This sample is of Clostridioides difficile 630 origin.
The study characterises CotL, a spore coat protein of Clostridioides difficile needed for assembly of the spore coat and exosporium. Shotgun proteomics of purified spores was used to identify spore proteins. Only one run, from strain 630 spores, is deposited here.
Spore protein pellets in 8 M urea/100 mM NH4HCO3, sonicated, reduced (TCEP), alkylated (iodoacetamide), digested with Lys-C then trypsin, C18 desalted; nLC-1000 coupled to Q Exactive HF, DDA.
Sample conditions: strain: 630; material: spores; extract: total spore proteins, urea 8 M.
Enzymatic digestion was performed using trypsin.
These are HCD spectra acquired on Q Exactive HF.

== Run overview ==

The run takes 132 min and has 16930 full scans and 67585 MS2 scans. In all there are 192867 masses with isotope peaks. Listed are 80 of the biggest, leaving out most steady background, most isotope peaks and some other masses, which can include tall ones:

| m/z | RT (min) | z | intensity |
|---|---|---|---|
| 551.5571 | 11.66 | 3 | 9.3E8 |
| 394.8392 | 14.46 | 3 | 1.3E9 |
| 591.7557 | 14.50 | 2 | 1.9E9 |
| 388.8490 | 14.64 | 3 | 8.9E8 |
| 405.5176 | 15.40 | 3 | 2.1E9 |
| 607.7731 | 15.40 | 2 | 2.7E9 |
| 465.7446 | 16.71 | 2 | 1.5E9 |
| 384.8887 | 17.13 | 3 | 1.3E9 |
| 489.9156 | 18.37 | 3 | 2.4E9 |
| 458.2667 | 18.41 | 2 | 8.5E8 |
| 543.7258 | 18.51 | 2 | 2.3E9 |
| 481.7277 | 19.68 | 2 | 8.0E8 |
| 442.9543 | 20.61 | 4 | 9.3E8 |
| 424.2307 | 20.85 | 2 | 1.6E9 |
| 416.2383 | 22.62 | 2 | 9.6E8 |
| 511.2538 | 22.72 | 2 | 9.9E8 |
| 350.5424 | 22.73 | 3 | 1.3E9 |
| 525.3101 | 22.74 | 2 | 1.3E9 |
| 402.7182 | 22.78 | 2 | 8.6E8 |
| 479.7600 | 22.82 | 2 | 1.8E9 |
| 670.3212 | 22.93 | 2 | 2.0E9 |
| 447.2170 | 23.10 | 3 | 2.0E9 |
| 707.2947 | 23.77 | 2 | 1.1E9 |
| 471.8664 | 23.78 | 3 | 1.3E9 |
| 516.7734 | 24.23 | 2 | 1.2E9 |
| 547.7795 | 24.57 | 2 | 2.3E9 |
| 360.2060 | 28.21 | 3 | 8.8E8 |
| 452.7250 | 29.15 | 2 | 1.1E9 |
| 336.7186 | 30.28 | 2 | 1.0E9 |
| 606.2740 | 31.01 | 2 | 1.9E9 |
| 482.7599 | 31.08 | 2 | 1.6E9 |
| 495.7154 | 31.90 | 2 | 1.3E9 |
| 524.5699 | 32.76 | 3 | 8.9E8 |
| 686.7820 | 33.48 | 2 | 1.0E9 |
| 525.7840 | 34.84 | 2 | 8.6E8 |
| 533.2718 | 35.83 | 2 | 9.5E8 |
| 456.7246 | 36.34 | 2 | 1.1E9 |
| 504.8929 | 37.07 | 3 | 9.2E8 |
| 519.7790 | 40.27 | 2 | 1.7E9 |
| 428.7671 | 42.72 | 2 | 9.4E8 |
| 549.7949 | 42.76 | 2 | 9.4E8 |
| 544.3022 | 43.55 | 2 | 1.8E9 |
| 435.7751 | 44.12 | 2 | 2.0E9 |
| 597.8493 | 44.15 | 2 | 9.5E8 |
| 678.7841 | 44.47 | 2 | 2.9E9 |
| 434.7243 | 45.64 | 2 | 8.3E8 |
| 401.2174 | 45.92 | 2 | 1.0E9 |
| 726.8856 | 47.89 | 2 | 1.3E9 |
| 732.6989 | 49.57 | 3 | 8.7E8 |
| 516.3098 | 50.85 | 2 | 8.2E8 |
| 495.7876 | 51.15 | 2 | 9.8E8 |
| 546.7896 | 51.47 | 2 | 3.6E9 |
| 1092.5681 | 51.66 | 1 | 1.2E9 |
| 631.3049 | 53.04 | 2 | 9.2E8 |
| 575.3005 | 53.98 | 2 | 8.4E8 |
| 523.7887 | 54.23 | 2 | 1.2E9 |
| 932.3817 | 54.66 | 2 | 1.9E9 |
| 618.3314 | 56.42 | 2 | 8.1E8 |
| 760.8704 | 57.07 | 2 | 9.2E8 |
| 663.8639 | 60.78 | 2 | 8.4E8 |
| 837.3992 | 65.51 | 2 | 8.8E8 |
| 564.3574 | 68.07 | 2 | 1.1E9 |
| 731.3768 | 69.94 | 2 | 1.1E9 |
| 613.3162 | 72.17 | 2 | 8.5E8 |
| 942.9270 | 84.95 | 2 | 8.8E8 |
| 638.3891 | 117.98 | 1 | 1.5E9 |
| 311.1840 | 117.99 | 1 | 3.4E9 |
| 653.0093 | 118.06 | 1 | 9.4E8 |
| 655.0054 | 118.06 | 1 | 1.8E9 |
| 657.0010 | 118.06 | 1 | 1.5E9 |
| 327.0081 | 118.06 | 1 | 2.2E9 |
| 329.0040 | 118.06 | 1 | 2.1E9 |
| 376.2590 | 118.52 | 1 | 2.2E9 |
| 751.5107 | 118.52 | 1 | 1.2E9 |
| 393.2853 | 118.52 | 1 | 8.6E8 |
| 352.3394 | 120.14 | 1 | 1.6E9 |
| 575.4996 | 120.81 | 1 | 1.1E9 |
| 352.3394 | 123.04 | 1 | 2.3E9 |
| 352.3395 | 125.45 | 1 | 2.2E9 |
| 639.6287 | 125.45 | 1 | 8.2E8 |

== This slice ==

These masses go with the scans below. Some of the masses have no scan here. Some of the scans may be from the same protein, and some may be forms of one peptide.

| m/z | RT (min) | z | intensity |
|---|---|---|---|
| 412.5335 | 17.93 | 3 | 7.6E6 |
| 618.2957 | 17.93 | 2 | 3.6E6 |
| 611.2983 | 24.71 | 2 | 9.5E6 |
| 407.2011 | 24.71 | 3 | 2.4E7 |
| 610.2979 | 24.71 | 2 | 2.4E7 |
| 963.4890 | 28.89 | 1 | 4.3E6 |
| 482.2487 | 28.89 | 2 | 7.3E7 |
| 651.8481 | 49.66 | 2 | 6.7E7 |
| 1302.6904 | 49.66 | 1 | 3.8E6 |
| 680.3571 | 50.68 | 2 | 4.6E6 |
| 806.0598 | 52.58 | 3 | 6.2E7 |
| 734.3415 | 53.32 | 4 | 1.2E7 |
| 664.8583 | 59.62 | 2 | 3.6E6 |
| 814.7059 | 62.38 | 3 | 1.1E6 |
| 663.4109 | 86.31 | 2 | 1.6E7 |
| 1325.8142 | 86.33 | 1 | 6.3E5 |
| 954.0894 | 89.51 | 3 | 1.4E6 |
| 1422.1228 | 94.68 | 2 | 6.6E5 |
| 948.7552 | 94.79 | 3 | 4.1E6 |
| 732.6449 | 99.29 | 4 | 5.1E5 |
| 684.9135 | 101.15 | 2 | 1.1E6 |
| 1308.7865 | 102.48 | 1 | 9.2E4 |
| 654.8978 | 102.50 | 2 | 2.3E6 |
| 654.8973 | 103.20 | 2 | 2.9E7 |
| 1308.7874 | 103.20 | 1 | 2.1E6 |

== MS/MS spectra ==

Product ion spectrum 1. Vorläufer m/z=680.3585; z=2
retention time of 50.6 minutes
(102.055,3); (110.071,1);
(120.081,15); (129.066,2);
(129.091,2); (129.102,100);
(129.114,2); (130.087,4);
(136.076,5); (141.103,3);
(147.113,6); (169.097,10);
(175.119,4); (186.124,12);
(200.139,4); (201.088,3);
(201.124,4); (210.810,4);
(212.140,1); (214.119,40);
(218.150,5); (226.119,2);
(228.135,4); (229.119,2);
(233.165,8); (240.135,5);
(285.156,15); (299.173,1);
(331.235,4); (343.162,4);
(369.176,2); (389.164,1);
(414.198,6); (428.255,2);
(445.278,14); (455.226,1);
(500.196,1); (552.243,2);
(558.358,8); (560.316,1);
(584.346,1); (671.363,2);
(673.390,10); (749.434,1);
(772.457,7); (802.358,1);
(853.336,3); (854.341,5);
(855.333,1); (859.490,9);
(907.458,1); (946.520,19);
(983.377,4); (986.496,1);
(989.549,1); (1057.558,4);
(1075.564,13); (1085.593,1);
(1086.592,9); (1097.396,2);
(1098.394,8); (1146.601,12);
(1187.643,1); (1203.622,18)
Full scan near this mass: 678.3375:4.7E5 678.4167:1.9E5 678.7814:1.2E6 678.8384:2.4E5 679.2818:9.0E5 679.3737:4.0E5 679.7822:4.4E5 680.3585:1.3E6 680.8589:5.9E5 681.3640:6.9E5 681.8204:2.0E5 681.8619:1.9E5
Identified fragments:
147.113,y1 +K
218.150,y2 +A
331.235,y3 +L
445.278,y4 +N
558.358,y5 +I
673.390,y6 +D
772.457,y7 +V
859.490,y8 +S
946.520,y9 +S
1075.564,y10 +E
1146.601,y11 +A
1203.622,y12 +G
214.119,b2 +(cam)-VG
285.156,b3 +A
414.198,b4 +E
802.358,b8
130.087,y1-NH3
200.139,y2-H2O
201.124,y2-NH3
428.255,y4-NH3
1057.558,y10-H2O
129.102,a1
186.124,a2
129.066,int(GA)
201.088,int(AE)
228.135,int(IN)
229.119,int(DI)
299.173,int(NLA)
343.162,int(DIN)
389.164,int(SSVD)
102.055,immonium E
Possible identities:
1. (cam)-VGAESSVDINLAK	85%
Source protein: Bifunctional carbon monoxide dehydrogenase/acetyl-CoA synthase, subunit delta (CD630_07250, Q189S1)

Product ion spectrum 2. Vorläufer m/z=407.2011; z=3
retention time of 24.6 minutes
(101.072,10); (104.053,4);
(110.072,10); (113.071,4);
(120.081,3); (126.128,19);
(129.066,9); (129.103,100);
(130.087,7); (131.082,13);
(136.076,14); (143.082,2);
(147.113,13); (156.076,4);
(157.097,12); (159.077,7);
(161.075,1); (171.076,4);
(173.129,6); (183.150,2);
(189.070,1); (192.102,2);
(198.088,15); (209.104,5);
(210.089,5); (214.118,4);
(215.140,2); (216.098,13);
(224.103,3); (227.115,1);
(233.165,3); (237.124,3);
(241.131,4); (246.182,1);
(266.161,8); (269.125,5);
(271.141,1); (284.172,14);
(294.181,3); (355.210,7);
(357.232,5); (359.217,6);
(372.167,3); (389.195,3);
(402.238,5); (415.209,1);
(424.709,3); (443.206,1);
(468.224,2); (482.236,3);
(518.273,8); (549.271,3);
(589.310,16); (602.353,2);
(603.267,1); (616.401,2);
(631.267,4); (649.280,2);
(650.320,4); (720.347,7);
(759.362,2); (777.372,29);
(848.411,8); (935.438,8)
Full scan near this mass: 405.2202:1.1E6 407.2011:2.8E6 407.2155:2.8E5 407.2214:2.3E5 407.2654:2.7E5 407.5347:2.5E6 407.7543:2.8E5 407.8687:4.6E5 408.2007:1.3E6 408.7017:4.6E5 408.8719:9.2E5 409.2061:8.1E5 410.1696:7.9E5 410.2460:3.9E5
Identified fragments:
147.113,y1 +K
284.172,y2 +H
355.210,y3 +A
518.273,y4 +Y
589.310,y5 +A
720.347,y6 +M
777.372,y7 +G
848.411,y8 +A
424.709,y8(2+)
935.438,y9 +S
468.224,y9(2+)
157.097,b2 +GV
214.118,b3 +G
130.087,y1-NH3
266.161,y2-H2O
482.236,b7-H2O
129.103,a2
101.072,int(GA-CO)
129.066,int(GA)
131.082,int(AS-CO)
159.077,int(AS)
161.075,int(GM-CO)
189.070,int(GM)
198.088,int(GAS-H2O)
209.104,int(AH)
216.098,int(GAS)
372.167,int(YAH)
443.206,int(AYAH)
104.053,immonium M
110.072,immonium H
136.076,immonium Y
Possible identities:
1. GVGASAGMAYAHK	99%
Source protein: Bifunctional carbon monoxide dehydrogenase/acetyl-CoA synthase, subunit delta (CD630_07250, Q189S1)

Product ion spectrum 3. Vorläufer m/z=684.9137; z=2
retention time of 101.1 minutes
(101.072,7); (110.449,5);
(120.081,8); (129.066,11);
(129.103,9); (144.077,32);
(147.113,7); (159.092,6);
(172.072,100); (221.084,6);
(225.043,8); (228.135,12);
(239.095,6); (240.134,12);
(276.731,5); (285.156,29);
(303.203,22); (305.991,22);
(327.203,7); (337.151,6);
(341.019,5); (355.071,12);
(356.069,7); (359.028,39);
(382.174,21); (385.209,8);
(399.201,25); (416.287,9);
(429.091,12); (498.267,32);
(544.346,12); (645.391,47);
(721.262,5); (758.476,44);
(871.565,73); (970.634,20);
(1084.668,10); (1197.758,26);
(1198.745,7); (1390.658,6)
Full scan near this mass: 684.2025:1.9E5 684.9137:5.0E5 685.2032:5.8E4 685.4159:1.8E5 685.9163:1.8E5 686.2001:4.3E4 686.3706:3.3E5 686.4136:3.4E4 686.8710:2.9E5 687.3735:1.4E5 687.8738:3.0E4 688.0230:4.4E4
Identified fragments:
147.113,y1 +K
303.203,y3 +GV
416.287,y4 +L
544.346,y5 +Q
645.391,y6 +T
758.476,y7 +L
871.565,y8 +L
970.634,y9 +V
1084.668,y10 +N
1197.758,y11 +L
172.072,b1 +(carb)-Q
285.156,b2 +L
399.201,b3 +N
498.267,b4 +V
129.103,y1-H2O
382.174,b3-NH3
144.077,a1
228.135,int(LN)
327.203,int(LNV)
101.072,immonium Q
Possible identities:
1. (carb)-QLNVLLTQLGVK	90%
Source protein: Bifunctional carbon monoxide dehydrogenase/acetyl-CoA synthase, subunit delta (CD630_07250, Q189S1)

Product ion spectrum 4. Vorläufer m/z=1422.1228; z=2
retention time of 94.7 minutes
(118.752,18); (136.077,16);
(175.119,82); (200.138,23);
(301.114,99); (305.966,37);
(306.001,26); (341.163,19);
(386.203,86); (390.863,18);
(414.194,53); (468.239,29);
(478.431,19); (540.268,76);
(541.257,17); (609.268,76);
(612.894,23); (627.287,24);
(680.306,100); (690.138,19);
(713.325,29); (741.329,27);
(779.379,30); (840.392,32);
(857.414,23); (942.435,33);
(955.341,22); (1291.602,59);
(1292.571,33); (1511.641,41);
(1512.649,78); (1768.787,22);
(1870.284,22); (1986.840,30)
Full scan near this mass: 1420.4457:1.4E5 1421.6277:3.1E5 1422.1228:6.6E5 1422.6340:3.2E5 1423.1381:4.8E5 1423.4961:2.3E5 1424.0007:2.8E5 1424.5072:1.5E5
Identified fragments:
175.119,y1 +R
609.268,y5
680.306,y6 +A
779.379,y7 +V
942.435,y8 +Y
1511.641,y13
1768.787,y16 +SAV
301.114,b3 +GEN
414.194,b4 +I
857.414,b8
627.287,b6-NH3
741.329,b7-NH3
840.392,b8-NH3
386.203,a4
136.077,immonium Y
1512.649,y13 iso1
Possible identities:
1. GENIVMNVGC(cam)SAVGYGYEYVASTMDR with an M+1 precursor	85%
Source protein: Bifunctional carbon monoxide dehydrogenase/acetyl-CoA synthase, subunit delta (CD630_07250, Q189S1)

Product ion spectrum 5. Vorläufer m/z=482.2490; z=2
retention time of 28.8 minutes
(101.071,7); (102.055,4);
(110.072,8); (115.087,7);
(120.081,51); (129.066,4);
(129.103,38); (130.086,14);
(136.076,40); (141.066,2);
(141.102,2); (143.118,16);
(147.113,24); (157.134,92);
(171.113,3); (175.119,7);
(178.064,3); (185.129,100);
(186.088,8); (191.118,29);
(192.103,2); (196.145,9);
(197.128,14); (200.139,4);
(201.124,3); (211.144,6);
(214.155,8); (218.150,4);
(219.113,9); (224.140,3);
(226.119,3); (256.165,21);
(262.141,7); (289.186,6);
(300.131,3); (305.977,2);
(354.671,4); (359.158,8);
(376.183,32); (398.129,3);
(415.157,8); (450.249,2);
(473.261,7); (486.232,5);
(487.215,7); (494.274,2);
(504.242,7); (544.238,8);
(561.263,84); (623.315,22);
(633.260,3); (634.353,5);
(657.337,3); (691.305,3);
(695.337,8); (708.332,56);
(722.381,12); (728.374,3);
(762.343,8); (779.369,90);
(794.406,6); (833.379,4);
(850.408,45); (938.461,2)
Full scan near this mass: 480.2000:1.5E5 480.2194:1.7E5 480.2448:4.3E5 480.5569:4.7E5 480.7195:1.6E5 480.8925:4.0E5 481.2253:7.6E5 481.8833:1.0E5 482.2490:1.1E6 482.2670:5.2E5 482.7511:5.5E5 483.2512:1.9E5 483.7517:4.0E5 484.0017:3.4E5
Identified fragments:
147.113,y1 +K
262.141,y2 +D
376.183,y3 +N
504.242,y4 +Q
561.263,y5 +G
708.332,y6 +F
354.671,y6(2+)
779.369,y7 +A
850.408,y8 +A
185.129,b2 +LA
256.165,b3 +A
129.103,y1-H2O
130.086,y1-NH3
359.158,y3-NH3
486.232,y4-H2O
487.215,y4-NH3
544.238,y5-NH3
691.305,y6-NH3
762.343,y7-NH3
833.379,y8-NH3
157.134,a2
186.088,int(GQ)
191.118,int(AF-CO)
219.113,int(AF)
300.131,int(GQN)
415.157,int(GQND)
101.071,immonium Q
120.081,immonium F
Possible identities:
1. LAAFGQNDK	99%
Source protein: Bifunctional carbon monoxide dehydrogenase/acetyl-CoA synthase, subunit delta (CD630_07250, Q189S1)

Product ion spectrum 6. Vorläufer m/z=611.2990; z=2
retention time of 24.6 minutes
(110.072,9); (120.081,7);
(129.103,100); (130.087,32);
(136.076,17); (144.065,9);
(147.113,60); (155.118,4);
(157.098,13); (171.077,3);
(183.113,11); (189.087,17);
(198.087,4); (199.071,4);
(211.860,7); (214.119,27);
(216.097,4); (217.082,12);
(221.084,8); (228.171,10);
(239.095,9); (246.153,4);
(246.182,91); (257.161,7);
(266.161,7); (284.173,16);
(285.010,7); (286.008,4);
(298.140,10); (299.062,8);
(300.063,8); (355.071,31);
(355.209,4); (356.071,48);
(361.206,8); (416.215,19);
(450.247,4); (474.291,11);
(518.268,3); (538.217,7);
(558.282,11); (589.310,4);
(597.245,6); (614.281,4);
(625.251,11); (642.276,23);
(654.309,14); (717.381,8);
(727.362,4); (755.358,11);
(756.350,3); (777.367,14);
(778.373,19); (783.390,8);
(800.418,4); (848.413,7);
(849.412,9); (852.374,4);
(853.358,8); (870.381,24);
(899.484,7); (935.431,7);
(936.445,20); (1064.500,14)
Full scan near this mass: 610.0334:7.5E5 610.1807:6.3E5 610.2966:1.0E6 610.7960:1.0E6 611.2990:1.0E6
Identified fragments:
147.113,y1 +K
284.173,y2 +H
355.209,y3 +A
518.268,y4 +Y
589.310,y5 +A
777.367,y7 +GM
848.413,y8 +A
935.431,y9 +S
157.098,b2 +GV
214.119,b3 +G
130.087,y1-NH3
266.161,y2-H2O
129.103,a2
198.087,int(GAS-H2O)
216.097,int(GAS)
110.072,immonium H
136.076,immonium Y
778.373,y7 iso1
849.412,y8 iso1
Possible identities:
1. GVGASAGMAYAHK with an M+2 precursor	99%
Source protein: Bifunctional carbon monoxide dehydrogenase/acetyl-CoA synthase, subunit delta (CD630_07250, Q189S1)

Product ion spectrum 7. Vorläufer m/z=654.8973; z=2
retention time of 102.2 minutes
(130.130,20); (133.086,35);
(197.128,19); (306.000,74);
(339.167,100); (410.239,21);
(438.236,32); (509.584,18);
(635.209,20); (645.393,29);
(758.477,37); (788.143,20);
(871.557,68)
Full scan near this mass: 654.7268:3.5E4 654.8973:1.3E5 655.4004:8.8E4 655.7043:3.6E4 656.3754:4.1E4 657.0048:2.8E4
Relative to scan 3, the neutral mass is about 60.03 Da lighter. Shared peaks include that scan's y6, y7 and y8. Shifted by that mass: scan 3's b3 to 339.167, b4 to 438.236.
Identified fragments:
645.393,y6
758.477,y7 +L
871.557,y8 +L
339.167,b3 +(pyro)-QLN
438.236,b4 +V
197.128,a2
410.239,a4
Possible identities:
1. (pyro)-QLNVLLTQLGVK	90%
Source protein: Bifunctional carbon monoxide dehydrogenase/acetyl-CoA synthase, subunit delta (CD630_07250, Q189S1)

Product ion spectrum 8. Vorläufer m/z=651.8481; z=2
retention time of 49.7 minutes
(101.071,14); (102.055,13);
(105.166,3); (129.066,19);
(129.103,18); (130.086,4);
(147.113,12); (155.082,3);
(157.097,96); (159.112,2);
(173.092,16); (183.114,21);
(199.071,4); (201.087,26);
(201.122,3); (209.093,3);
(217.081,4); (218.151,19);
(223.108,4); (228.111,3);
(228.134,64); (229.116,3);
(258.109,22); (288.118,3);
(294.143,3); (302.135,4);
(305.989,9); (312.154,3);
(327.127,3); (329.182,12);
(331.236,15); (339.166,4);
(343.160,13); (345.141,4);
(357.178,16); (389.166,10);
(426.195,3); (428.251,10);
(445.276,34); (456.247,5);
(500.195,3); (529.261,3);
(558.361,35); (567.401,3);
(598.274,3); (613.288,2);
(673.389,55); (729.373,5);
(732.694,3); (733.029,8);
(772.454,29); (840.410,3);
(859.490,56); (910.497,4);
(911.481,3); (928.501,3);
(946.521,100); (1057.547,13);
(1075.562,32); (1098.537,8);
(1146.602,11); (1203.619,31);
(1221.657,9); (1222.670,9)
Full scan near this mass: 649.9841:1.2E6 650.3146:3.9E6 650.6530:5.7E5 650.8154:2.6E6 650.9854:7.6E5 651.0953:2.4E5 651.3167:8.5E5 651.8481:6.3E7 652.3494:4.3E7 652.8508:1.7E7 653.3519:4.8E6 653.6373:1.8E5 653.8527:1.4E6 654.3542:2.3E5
Against scan 1, the neutral mass is about 57.02 Da lighter. Shared peaks include that scan's y5, y6, y7, y8, y9, y10, y11 and y12. Moved by the same mass: that scan's b2 to 157.097, b3 to 228.134, b4 to 357.178.
Identified fragments:
147.113,y1 +K
218.151,y2 +A
331.236,y3 +L
445.276,y4 +N
558.361,y5 +I
673.389,y6 +D
772.454,y7 +V
859.490,y8 +S
946.521,y9 +S
1075.562,y10 +E
1146.602,y11 +A
1203.619,y12 +G
157.097,b2 +VG
228.134,b3 +A
357.178,b4 +E
130.086,y1-NH3
201.122,y2-NH3
428.251,y4-NH3
928.501,y9-H2O
1057.547,y10-H2O
339.166,b4-H2O
426.195,b5-H2O
840.410,b9-H2O
129.103,a2
329.182,a4
101.071,int(GA-CO)
129.066,int(GA)
173.092,int(AE-CO)
199.071,int(ES-H2O)
201.087,int(AE)
217.081,int(ES)
229.116,int(DI)
258.109,int(GAE)
288.118,int(AES)
302.135,int(SVD)
343.160,int(DIN)
345.141,int(GAES)
389.166,int(SSVD)
456.247,int(DINL)
102.055,immonium E
Possible identities:
1. VGAESSVDINLAK	99%
Source protein: Bifunctional carbon monoxide dehydrogenase/acetyl-CoA synthase, subunit delta (CD630_07250, Q189S1)

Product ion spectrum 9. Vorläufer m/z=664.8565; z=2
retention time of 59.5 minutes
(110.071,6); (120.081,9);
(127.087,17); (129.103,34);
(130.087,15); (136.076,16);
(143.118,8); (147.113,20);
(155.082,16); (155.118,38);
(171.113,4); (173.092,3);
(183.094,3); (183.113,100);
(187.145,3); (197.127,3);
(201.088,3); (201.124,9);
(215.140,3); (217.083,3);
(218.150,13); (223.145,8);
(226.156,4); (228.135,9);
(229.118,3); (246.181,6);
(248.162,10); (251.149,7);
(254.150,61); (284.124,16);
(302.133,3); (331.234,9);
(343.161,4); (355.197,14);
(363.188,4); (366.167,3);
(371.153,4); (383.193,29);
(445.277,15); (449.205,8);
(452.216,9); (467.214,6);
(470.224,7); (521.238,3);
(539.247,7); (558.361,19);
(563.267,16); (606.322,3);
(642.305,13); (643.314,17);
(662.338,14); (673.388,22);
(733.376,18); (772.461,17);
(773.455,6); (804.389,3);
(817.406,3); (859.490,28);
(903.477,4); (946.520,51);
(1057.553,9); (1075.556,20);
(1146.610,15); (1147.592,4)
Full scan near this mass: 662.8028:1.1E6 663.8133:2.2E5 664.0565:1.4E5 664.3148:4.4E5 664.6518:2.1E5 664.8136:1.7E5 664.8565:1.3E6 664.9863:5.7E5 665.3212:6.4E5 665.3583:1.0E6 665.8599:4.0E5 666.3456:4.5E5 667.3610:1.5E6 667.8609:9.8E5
Relative to scan 8, the neutral mass is about 26.02 Da heavier. The peaks in common include scan 8's y4, y5, y6, y7, y8, y9, y10 and y11. Shifted by that mass: that scan's b2 to 183.113, b3 to 254.150, b4 to 383.193.
Identified fragments:
147.113,y1 +K
218.150,y2 +A
331.234,y3 +L
445.277,y4 +N
558.361,y5 +I
673.388,y6 +D
772.461,y7 +V
859.490,y8 +S
946.520,y9 +S
1075.556,y10 +E
1146.610,y11 +A
183.113,b2 +(+26)-VG
254.150,b3 +A
383.193,b4 +E
470.224,b5 +S
129.103,y1-H2O
130.087,y1-NH3
201.124,y2-NH3
1057.553,y10-H2O
452.216,b5-H2O
539.247,b6-H2O
155.118,a2
226.156,a3
355.197,a4
173.092,int(AE-CO)
201.088,int(AE)
217.083,int(ES)
228.135,int(IN)
229.118,int(DI)
284.124,int(SVD-H2O)
302.133,int(SVD)
343.161,int(DIN)
Possible identities:
1. (+26)-VGAESSVDINLAK	85%
Source protein: Bifunctional carbon monoxide dehydrogenase/acetyl-CoA synthase, subunit delta (CD630_07250, Q189S1)

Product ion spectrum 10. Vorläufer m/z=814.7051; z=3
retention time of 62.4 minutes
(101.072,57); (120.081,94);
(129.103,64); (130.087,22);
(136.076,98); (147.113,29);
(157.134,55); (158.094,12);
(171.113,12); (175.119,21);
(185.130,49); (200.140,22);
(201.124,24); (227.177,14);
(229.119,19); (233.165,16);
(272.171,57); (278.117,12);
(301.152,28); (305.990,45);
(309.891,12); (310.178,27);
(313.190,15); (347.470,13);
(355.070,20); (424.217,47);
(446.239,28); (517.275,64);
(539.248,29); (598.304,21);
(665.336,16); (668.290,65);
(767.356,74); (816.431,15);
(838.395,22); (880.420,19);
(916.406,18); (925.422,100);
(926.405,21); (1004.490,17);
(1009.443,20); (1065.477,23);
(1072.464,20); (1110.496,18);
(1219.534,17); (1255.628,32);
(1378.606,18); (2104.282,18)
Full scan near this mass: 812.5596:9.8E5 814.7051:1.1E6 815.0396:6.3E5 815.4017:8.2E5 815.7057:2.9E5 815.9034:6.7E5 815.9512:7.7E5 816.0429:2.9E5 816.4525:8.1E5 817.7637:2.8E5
Identified fragments:
147.113,y1 +K
310.178,y2 +Y
424.217,y3 +N
539.248,y4 +D
668.290,y5 +E
767.356,y6 +V
838.395,y7 +A
925.422,y8 +S
1072.464,y9 +M(ox)
1219.534,y10 +F
1065.477,y18(2+)
185.130,b2 +LA
313.190,b3 +Q
1110.496,b10
129.103,y1-H2O
130.087,y1-NH3
157.134,a2
171.113,int(AV)
201.124,int(LD-CO)
229.119,int(LD)
301.152,int(AQT)
101.072,immonium Q
120.081,immonium F
136.076,immonium Y
Possible identities:
1. LAQTLDGHNC(cam)LFM(ox)SAVEDNYK	99%
Source protein: Bifunctional carbon monoxide dehydrogenase/acetyl-CoA synthase, subunit delta (CD630_07250, Q189S1)

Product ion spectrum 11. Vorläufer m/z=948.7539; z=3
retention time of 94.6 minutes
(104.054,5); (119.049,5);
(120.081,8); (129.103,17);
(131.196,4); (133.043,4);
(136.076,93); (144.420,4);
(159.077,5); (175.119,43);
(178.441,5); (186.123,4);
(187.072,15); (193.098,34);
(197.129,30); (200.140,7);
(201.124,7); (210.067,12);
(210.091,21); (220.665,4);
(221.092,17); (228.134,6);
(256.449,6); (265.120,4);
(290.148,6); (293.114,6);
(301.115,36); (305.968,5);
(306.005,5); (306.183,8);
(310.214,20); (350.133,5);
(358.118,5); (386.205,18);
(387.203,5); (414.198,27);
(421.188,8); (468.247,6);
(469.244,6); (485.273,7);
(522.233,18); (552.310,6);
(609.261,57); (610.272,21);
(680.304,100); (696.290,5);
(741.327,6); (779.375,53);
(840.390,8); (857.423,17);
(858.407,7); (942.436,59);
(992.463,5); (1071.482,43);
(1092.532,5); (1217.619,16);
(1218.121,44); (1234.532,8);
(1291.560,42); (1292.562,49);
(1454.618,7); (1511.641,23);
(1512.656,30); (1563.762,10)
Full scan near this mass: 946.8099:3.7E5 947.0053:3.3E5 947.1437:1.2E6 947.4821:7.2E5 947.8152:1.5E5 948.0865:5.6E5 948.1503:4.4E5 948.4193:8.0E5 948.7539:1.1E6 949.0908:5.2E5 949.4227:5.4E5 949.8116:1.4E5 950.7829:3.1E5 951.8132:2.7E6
Identified fragments:
175.119,y1 +R
290.148,y2 +D
421.188,y3 +M
522.233,y4 +T
609.261,y5 +S
680.304,y6 +A
779.375,y7 +V
942.436,y8 +Y
1071.482,y9 +E
1234.532,y10 +Y
1291.560,y11 +G
1454.618,y12 +Y
1511.641,y13 +G
187.072,b2 +GE
301.115,b3 +N
414.198,b4 +I
857.423,b8
741.327,b7-NH3
840.390,b8-NH3
159.077,a2
386.205,a4
193.098,int(GY-CO)
200.140,int(NI-CO)
221.092,int(GY)
228.134,int(NI)
265.120,int(YE-CO)
293.114,int(YE)
350.133,int(GYE)
104.054,immonium M
133.043,immonium C(cam)
136.076,immonium Y
1292.562,y11 iso1
1512.656,y13 iso1
Possible identities:
1. GENIVMNVGC(cam)SAVGYGYEYVASTMDR with an M+2 precursor	95%
Source protein: Bifunctional carbon monoxide dehydrogenase/acetyl-CoA synthase, subunit delta (CD630_07250, Q189S1)

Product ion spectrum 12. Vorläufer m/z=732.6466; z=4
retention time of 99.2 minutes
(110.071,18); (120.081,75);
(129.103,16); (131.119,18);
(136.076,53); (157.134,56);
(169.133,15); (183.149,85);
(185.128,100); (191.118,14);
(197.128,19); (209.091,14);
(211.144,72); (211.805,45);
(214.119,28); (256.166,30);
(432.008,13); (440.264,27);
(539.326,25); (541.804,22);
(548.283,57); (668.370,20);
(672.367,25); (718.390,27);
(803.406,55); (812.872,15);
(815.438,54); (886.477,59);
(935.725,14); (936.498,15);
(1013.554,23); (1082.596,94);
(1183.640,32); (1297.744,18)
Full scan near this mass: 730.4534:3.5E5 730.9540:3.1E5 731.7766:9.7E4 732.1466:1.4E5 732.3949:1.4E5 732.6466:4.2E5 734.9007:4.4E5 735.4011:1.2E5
Identified fragments:
440.264,y4
539.326,y5 +V
668.370,y6 +E
815.438,y7 +F
886.477,y8 +A
1082.596,y10 +PV
541.804,y10(2+)
1183.640,y11 +T
185.128,b2 +LA
256.166,b3 +A
129.103,y1-H2O
157.134,a2
169.133,int(PV-CO)
183.149,int(PI-CO)
197.128,int(PV)
211.144,int(PI)
110.071,immonium H
120.081,immonium F
Possible identities:
1. LAAFGQN(deam)DKTLQMPIITPVAFEVGHVK with an M+2 precursor	45%
2. LAAFGQNDKTLQMPIITPVAFEVGHVK with an M+3 precursor	20%
3. LAAFGQNDKTLQ(deam)MPIITPVAFEVGHVK with an M+2 precursor	15%
4. LAAFGQ(deam)NDKTLQMPIITPVAFEVGHVK with an M+2 precursor	10%
A deamidated peptide is hard to tell from a heavier isotope of the unmodified one.
Source protein: Bifunctional carbon monoxide dehydrogenase/acetyl-CoA synthase, subunit delta (CD630_07250, Q189S1)

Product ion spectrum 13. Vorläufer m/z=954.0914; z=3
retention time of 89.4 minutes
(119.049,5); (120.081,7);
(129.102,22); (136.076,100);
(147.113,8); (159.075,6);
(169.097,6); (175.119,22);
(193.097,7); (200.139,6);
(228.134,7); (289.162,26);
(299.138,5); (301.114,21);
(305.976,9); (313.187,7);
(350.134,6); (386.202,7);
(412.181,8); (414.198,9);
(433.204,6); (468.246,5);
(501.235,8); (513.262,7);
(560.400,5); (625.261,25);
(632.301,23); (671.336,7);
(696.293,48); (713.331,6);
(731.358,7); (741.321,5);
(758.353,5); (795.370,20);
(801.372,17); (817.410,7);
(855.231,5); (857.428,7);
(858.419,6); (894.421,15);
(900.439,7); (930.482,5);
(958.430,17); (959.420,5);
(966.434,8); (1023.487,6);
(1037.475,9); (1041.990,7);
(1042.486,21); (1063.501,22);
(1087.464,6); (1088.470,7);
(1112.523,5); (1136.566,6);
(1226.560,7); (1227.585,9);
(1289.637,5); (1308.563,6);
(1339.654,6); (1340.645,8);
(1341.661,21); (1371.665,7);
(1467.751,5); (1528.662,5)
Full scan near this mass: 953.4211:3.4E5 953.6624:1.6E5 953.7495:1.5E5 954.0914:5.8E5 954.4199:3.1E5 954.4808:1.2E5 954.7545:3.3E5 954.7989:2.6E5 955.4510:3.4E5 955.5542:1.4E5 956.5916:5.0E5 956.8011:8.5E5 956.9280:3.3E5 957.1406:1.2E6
Identified fragments:
175.119,y1 +R
625.261,y5
696.293,y6 +A
795.370,y7 +V
958.430,y8 +Y
1087.464,y9 +E
301.114,b3 +GEN
414.198,b4 +I
513.262,b5 +V
758.353,b7 +MN
857.428,b8 +V
632.301,y6-CH4SO
741.321,b7-NH3
159.075,a2
386.202,a4
200.139,int(NI-CO)
228.134,int(NI)
350.134,int(GYE)
136.076,immonium Y
1088.470,y9 iso1
Possible identities:
1. GENIVMNVGC(cam)SAVGYGYEYVASTM(ox)DR with an M+2 precursor	90%
Source protein: Bifunctional carbon monoxide dehydrogenase/acetyl-CoA synthase, subunit delta (CD630_07250, Q189S1)

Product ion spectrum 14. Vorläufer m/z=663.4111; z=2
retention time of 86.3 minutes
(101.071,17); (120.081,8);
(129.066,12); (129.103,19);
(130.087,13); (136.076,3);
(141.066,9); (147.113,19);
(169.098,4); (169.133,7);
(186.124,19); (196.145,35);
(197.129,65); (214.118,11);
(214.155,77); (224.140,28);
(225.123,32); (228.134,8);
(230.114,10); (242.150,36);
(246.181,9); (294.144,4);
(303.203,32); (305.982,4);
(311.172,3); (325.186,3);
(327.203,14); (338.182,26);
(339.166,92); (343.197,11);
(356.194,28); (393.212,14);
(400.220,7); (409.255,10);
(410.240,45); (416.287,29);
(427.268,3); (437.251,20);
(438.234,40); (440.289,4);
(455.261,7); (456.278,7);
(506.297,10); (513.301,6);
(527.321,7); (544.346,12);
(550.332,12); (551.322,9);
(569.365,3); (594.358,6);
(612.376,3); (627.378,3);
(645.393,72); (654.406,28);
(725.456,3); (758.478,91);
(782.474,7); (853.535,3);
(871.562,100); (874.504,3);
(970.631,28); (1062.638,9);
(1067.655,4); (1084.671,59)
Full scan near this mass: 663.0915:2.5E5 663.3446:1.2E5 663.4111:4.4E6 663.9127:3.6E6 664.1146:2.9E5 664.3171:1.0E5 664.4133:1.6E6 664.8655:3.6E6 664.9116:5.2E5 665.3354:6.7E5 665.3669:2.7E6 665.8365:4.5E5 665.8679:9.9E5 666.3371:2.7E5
Relative to scan 7, the neutral mass is about 17.03 Da heavier. Shared peaks include scan 7's y6, y7 and y8. Moved by the same mass: that scan's b3 to 356.194, b4 to 455.261.
Identified fragments:
147.113,y1 +K
246.181,y2 +V
303.203,y3 +G
416.287,y4 +L
544.346,y5 +Q
645.393,y6 +T
758.478,y7 +L
871.562,y8 +L
970.631,y9 +V
1084.671,y10 +N
242.150,b2 +QL
356.194,b3 +N
455.261,b4 +V
782.474,b7 +LLT
129.103,y1-H2O
130.087,y1-NH3
527.321,y5-NH3
627.378,y6-H2O
1067.655,y10-NH3
224.140,b2-H2O
225.123,b2-NH3
338.182,b3-H2O
339.166,b3-NH3
437.251,b4-H2O
438.234,b4-NH3
550.332,b5-H2O
551.322,b5-NH3
1062.638,b10-H2O
101.071,a1
214.155,a2
427.268,a4
654.406,parent-H2O(2+)
186.124,int(NV-CO)
214.118,int(NV)
228.134,int(LN)
230.114,int(TQ)
325.186,int(LTQ-H2O)
327.203,int(LNV)
343.197,int(LTQ)
400.220,int(TQLG)
440.289,int(LNVL)
Possible identities:
1. QLNVLLTQLGVK	99%
Source protein: Bifunctional carbon monoxide dehydrogenase/acetyl-CoA synthase, subunit delta (CD630_07250, Q189S1)

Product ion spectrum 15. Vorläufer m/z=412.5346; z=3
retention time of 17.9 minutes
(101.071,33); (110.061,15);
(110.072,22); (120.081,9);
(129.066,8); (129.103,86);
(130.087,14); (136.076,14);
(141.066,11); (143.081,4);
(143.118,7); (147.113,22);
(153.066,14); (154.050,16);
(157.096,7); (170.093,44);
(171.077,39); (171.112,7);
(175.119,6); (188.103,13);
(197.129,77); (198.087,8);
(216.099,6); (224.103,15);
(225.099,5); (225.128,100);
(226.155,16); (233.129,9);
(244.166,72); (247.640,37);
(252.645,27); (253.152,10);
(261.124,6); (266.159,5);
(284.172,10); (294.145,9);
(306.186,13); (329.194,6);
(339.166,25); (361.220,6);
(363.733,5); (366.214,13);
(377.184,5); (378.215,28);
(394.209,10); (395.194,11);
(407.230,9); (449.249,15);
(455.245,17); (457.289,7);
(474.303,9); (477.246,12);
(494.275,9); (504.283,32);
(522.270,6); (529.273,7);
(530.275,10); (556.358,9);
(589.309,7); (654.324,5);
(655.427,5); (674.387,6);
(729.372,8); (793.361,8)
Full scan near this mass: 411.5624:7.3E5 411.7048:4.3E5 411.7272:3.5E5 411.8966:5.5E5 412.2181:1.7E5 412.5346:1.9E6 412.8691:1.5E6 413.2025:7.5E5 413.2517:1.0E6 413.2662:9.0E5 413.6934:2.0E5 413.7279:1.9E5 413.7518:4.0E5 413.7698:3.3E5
Compared with scan 2, this peptide measures about 16.00 Da heavier. The peaks in common include that scan's b2, y1, y2 and y5. Moved by the same mass: scan 2's y7 to 793.361.
Identified fragments:
147.113,y1 +K
284.172,y2 +H
589.309,y5 +AYA
793.361,y7 +GM(ox)
157.096,b2 +GV
130.087,y1-NH3
266.159,y2-H2O
729.372,y7-CH4SO
654.324,b9-CH4SO
129.103,a2
110.072,immonium H
136.076,immonium Y
Possible identities:
1. GVGASAGM(ox)AYAHK	85%
2. GVGASAGMAYSHK	5%
The fragments do not clearly separate these candidates.
Source protein: Bifunctional carbon monoxide dehydrogenase/acetyl-CoA synthase, subunit delta (CD630_07250, Q189S1)

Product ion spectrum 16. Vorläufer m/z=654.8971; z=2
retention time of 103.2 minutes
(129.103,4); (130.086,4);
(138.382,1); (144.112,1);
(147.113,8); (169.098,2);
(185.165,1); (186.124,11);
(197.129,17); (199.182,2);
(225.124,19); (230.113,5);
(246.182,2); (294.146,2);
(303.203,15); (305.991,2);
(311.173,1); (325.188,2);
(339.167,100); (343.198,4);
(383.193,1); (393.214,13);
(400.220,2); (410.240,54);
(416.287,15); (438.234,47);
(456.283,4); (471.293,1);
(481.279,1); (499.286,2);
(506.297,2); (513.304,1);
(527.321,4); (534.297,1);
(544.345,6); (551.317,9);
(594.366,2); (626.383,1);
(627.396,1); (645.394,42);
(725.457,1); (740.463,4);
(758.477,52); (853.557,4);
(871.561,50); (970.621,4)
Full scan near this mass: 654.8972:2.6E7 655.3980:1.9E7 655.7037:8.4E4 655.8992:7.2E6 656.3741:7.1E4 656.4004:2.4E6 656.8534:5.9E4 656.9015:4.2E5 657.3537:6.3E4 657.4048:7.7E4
The same precursor as scan 7. Recurring here: that scan's b3, b4, y6, y7 and y8.
Identified fragments:
147.113,y1 +K
246.182,y2 +V
303.203,y3 +G
416.287,y4 +L
544.345,y5 +Q
645.394,y6 +T
758.477,y7 +L
871.561,y8 +L
970.621,y9 +V
225.124,b2 +(pyro)-QL
339.167,b3 +N
438.234,b4 +V
551.317,b5 +L
129.103,y1-H2O
130.086,y1-NH3
527.321,y5-NH3
740.463,y7-H2O
853.557,y8-H2O
534.297,b5-NH3
197.129,a2
311.173,a3
410.240,a4
230.113,int(TQ)
325.188,int(LTQ-H2O)
343.198,int(LTQ)
400.220,int(TQLG)
456.283,int(LLTQ)
Possible identities:
1. (pyro)-QLNVLLTQLGVK	99%
Source protein: Bifunctional carbon monoxide dehydrogenase/acetyl-CoA synthase, subunit delta (CD630_07250, Q189S1)

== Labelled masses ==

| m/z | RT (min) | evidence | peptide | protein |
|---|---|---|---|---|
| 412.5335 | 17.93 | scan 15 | GVGASAGM(ox)AYAHK | Bifunctional carbon monoxide dehydrogenase/acetyl-CoA synthase, subunit delta (Q189S1) |
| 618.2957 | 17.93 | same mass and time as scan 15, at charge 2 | GVGASAGM(ox)AYAHK | Bifunctional carbon monoxide dehydrogenase/acetyl-CoA synthase, subunit delta (Q189S1) |
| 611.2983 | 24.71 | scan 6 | GVGASAGMAYAHK with an M+2 precursor | Bifunctional carbon monoxide dehydrogenase/acetyl-CoA synthase, subunit delta (Q189S1) |
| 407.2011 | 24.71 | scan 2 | GVGASAGMAYAHK | Bifunctional carbon monoxide dehydrogenase/acetyl-CoA synthase, subunit delta (Q189S1) |
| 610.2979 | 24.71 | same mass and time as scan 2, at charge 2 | GVGASAGMAYAHK | Bifunctional carbon monoxide dehydrogenase/acetyl-CoA synthase, subunit delta (Q189S1) |
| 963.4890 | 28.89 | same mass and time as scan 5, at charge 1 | LAAFGQNDK | Bifunctional carbon monoxide dehydrogenase/acetyl-CoA synthase, subunit delta (Q189S1) |
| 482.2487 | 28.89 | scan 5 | LAAFGQNDK | Bifunctional carbon monoxide dehydrogenase/acetyl-CoA synthase, subunit delta (Q189S1) |
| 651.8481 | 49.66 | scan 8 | VGAESSVDINLAK | Bifunctional carbon monoxide dehydrogenase/acetyl-CoA synthase, subunit delta (Q189S1) |
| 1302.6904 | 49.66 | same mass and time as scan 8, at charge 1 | VGAESSVDINLAK | Bifunctional carbon monoxide dehydrogenase/acetyl-CoA synthase, subunit delta (Q189S1) |
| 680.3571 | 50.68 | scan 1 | (cam)-VGAESSVDINLAK | Bifunctional carbon monoxide dehydrogenase/acetyl-CoA synthase, subunit delta (Q189S1) |
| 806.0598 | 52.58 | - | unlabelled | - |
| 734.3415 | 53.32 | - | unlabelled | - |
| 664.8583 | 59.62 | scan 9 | (+26)-VGAESSVDINLAK | Bifunctional carbon monoxide dehydrogenase/acetyl-CoA synthase, subunit delta (Q189S1) |
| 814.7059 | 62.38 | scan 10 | LAQTLDGHNC(cam)LFM(ox)SAVEDNYK | Bifunctional carbon monoxide dehydrogenase/acetyl-CoA synthase, subunit delta (Q189S1) |
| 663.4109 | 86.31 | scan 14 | QLNVLLTQLGVK | Bifunctional carbon monoxide dehydrogenase/acetyl-CoA synthase, subunit delta (Q189S1) |
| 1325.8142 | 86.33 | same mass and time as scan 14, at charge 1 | QLNVLLTQLGVK | Bifunctional carbon monoxide dehydrogenase/acetyl-CoA synthase, subunit delta (Q189S1) |
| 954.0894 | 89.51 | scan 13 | GENIVMNVGC(cam)SAVGYGYEYVASTM(ox)DR with an M+2 precursor | Bifunctional carbon monoxide dehydrogenase/acetyl-CoA synthase, subunit delta (Q189S1) |
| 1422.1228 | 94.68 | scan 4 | GENIVMNVGC(cam)SAVGYGYEYVASTMDR with an M+1 precursor | Bifunctional carbon monoxide dehydrogenase/acetyl-CoA synthase, subunit delta (Q189S1) |
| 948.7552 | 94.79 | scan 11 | GENIVMNVGC(cam)SAVGYGYEYVASTMDR with an M+2 precursor | Bifunctional carbon monoxide dehydrogenase/acetyl-CoA synthase, subunit delta (Q189S1) |
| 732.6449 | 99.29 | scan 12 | LAAFGQN(deam)DKTLQMPIITPVAFEVGHVK with an M+2 precursor (uncertain) | Bifunctional carbon monoxide dehydrogenase/acetyl-CoA synthase, subunit delta (Q189S1) |
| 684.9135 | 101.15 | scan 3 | (carb)-QLNVLLTQLGVK | Bifunctional carbon monoxide dehydrogenase/acetyl-CoA synthase, subunit delta (Q189S1) |
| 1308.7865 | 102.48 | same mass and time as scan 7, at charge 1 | (pyro)-QLNVLLTQLGVK | Bifunctional carbon monoxide dehydrogenase/acetyl-CoA synthase, subunit delta (Q189S1) |
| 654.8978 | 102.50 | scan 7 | (pyro)-QLNVLLTQLGVK | Bifunctional carbon monoxide dehydrogenase/acetyl-CoA synthase, subunit delta (Q189S1) |
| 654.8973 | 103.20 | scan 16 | (pyro)-QLNVLLTQLGVK | Bifunctional carbon monoxide dehydrogenase/acetyl-CoA synthase, subunit delta (Q189S1) |
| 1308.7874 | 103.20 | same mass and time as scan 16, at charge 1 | (pyro)-QLNVLLTQLGVK | Bifunctional carbon monoxide dehydrogenase/acetyl-CoA synthase, subunit delta (Q189S1) |

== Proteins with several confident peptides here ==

- Scans 1, 2, 3, 4, 5, 6, 7, 8, 9, 10, 11, 12, 13, 14, 15 and 16: 7 peptides of Bifunctional carbon monoxide dehydrogenase/acetyl-CoA synthase, subunit delta (CD630_07250, Q189S1). These scans cover residues 144-228 and 231-257 of its 314 residues.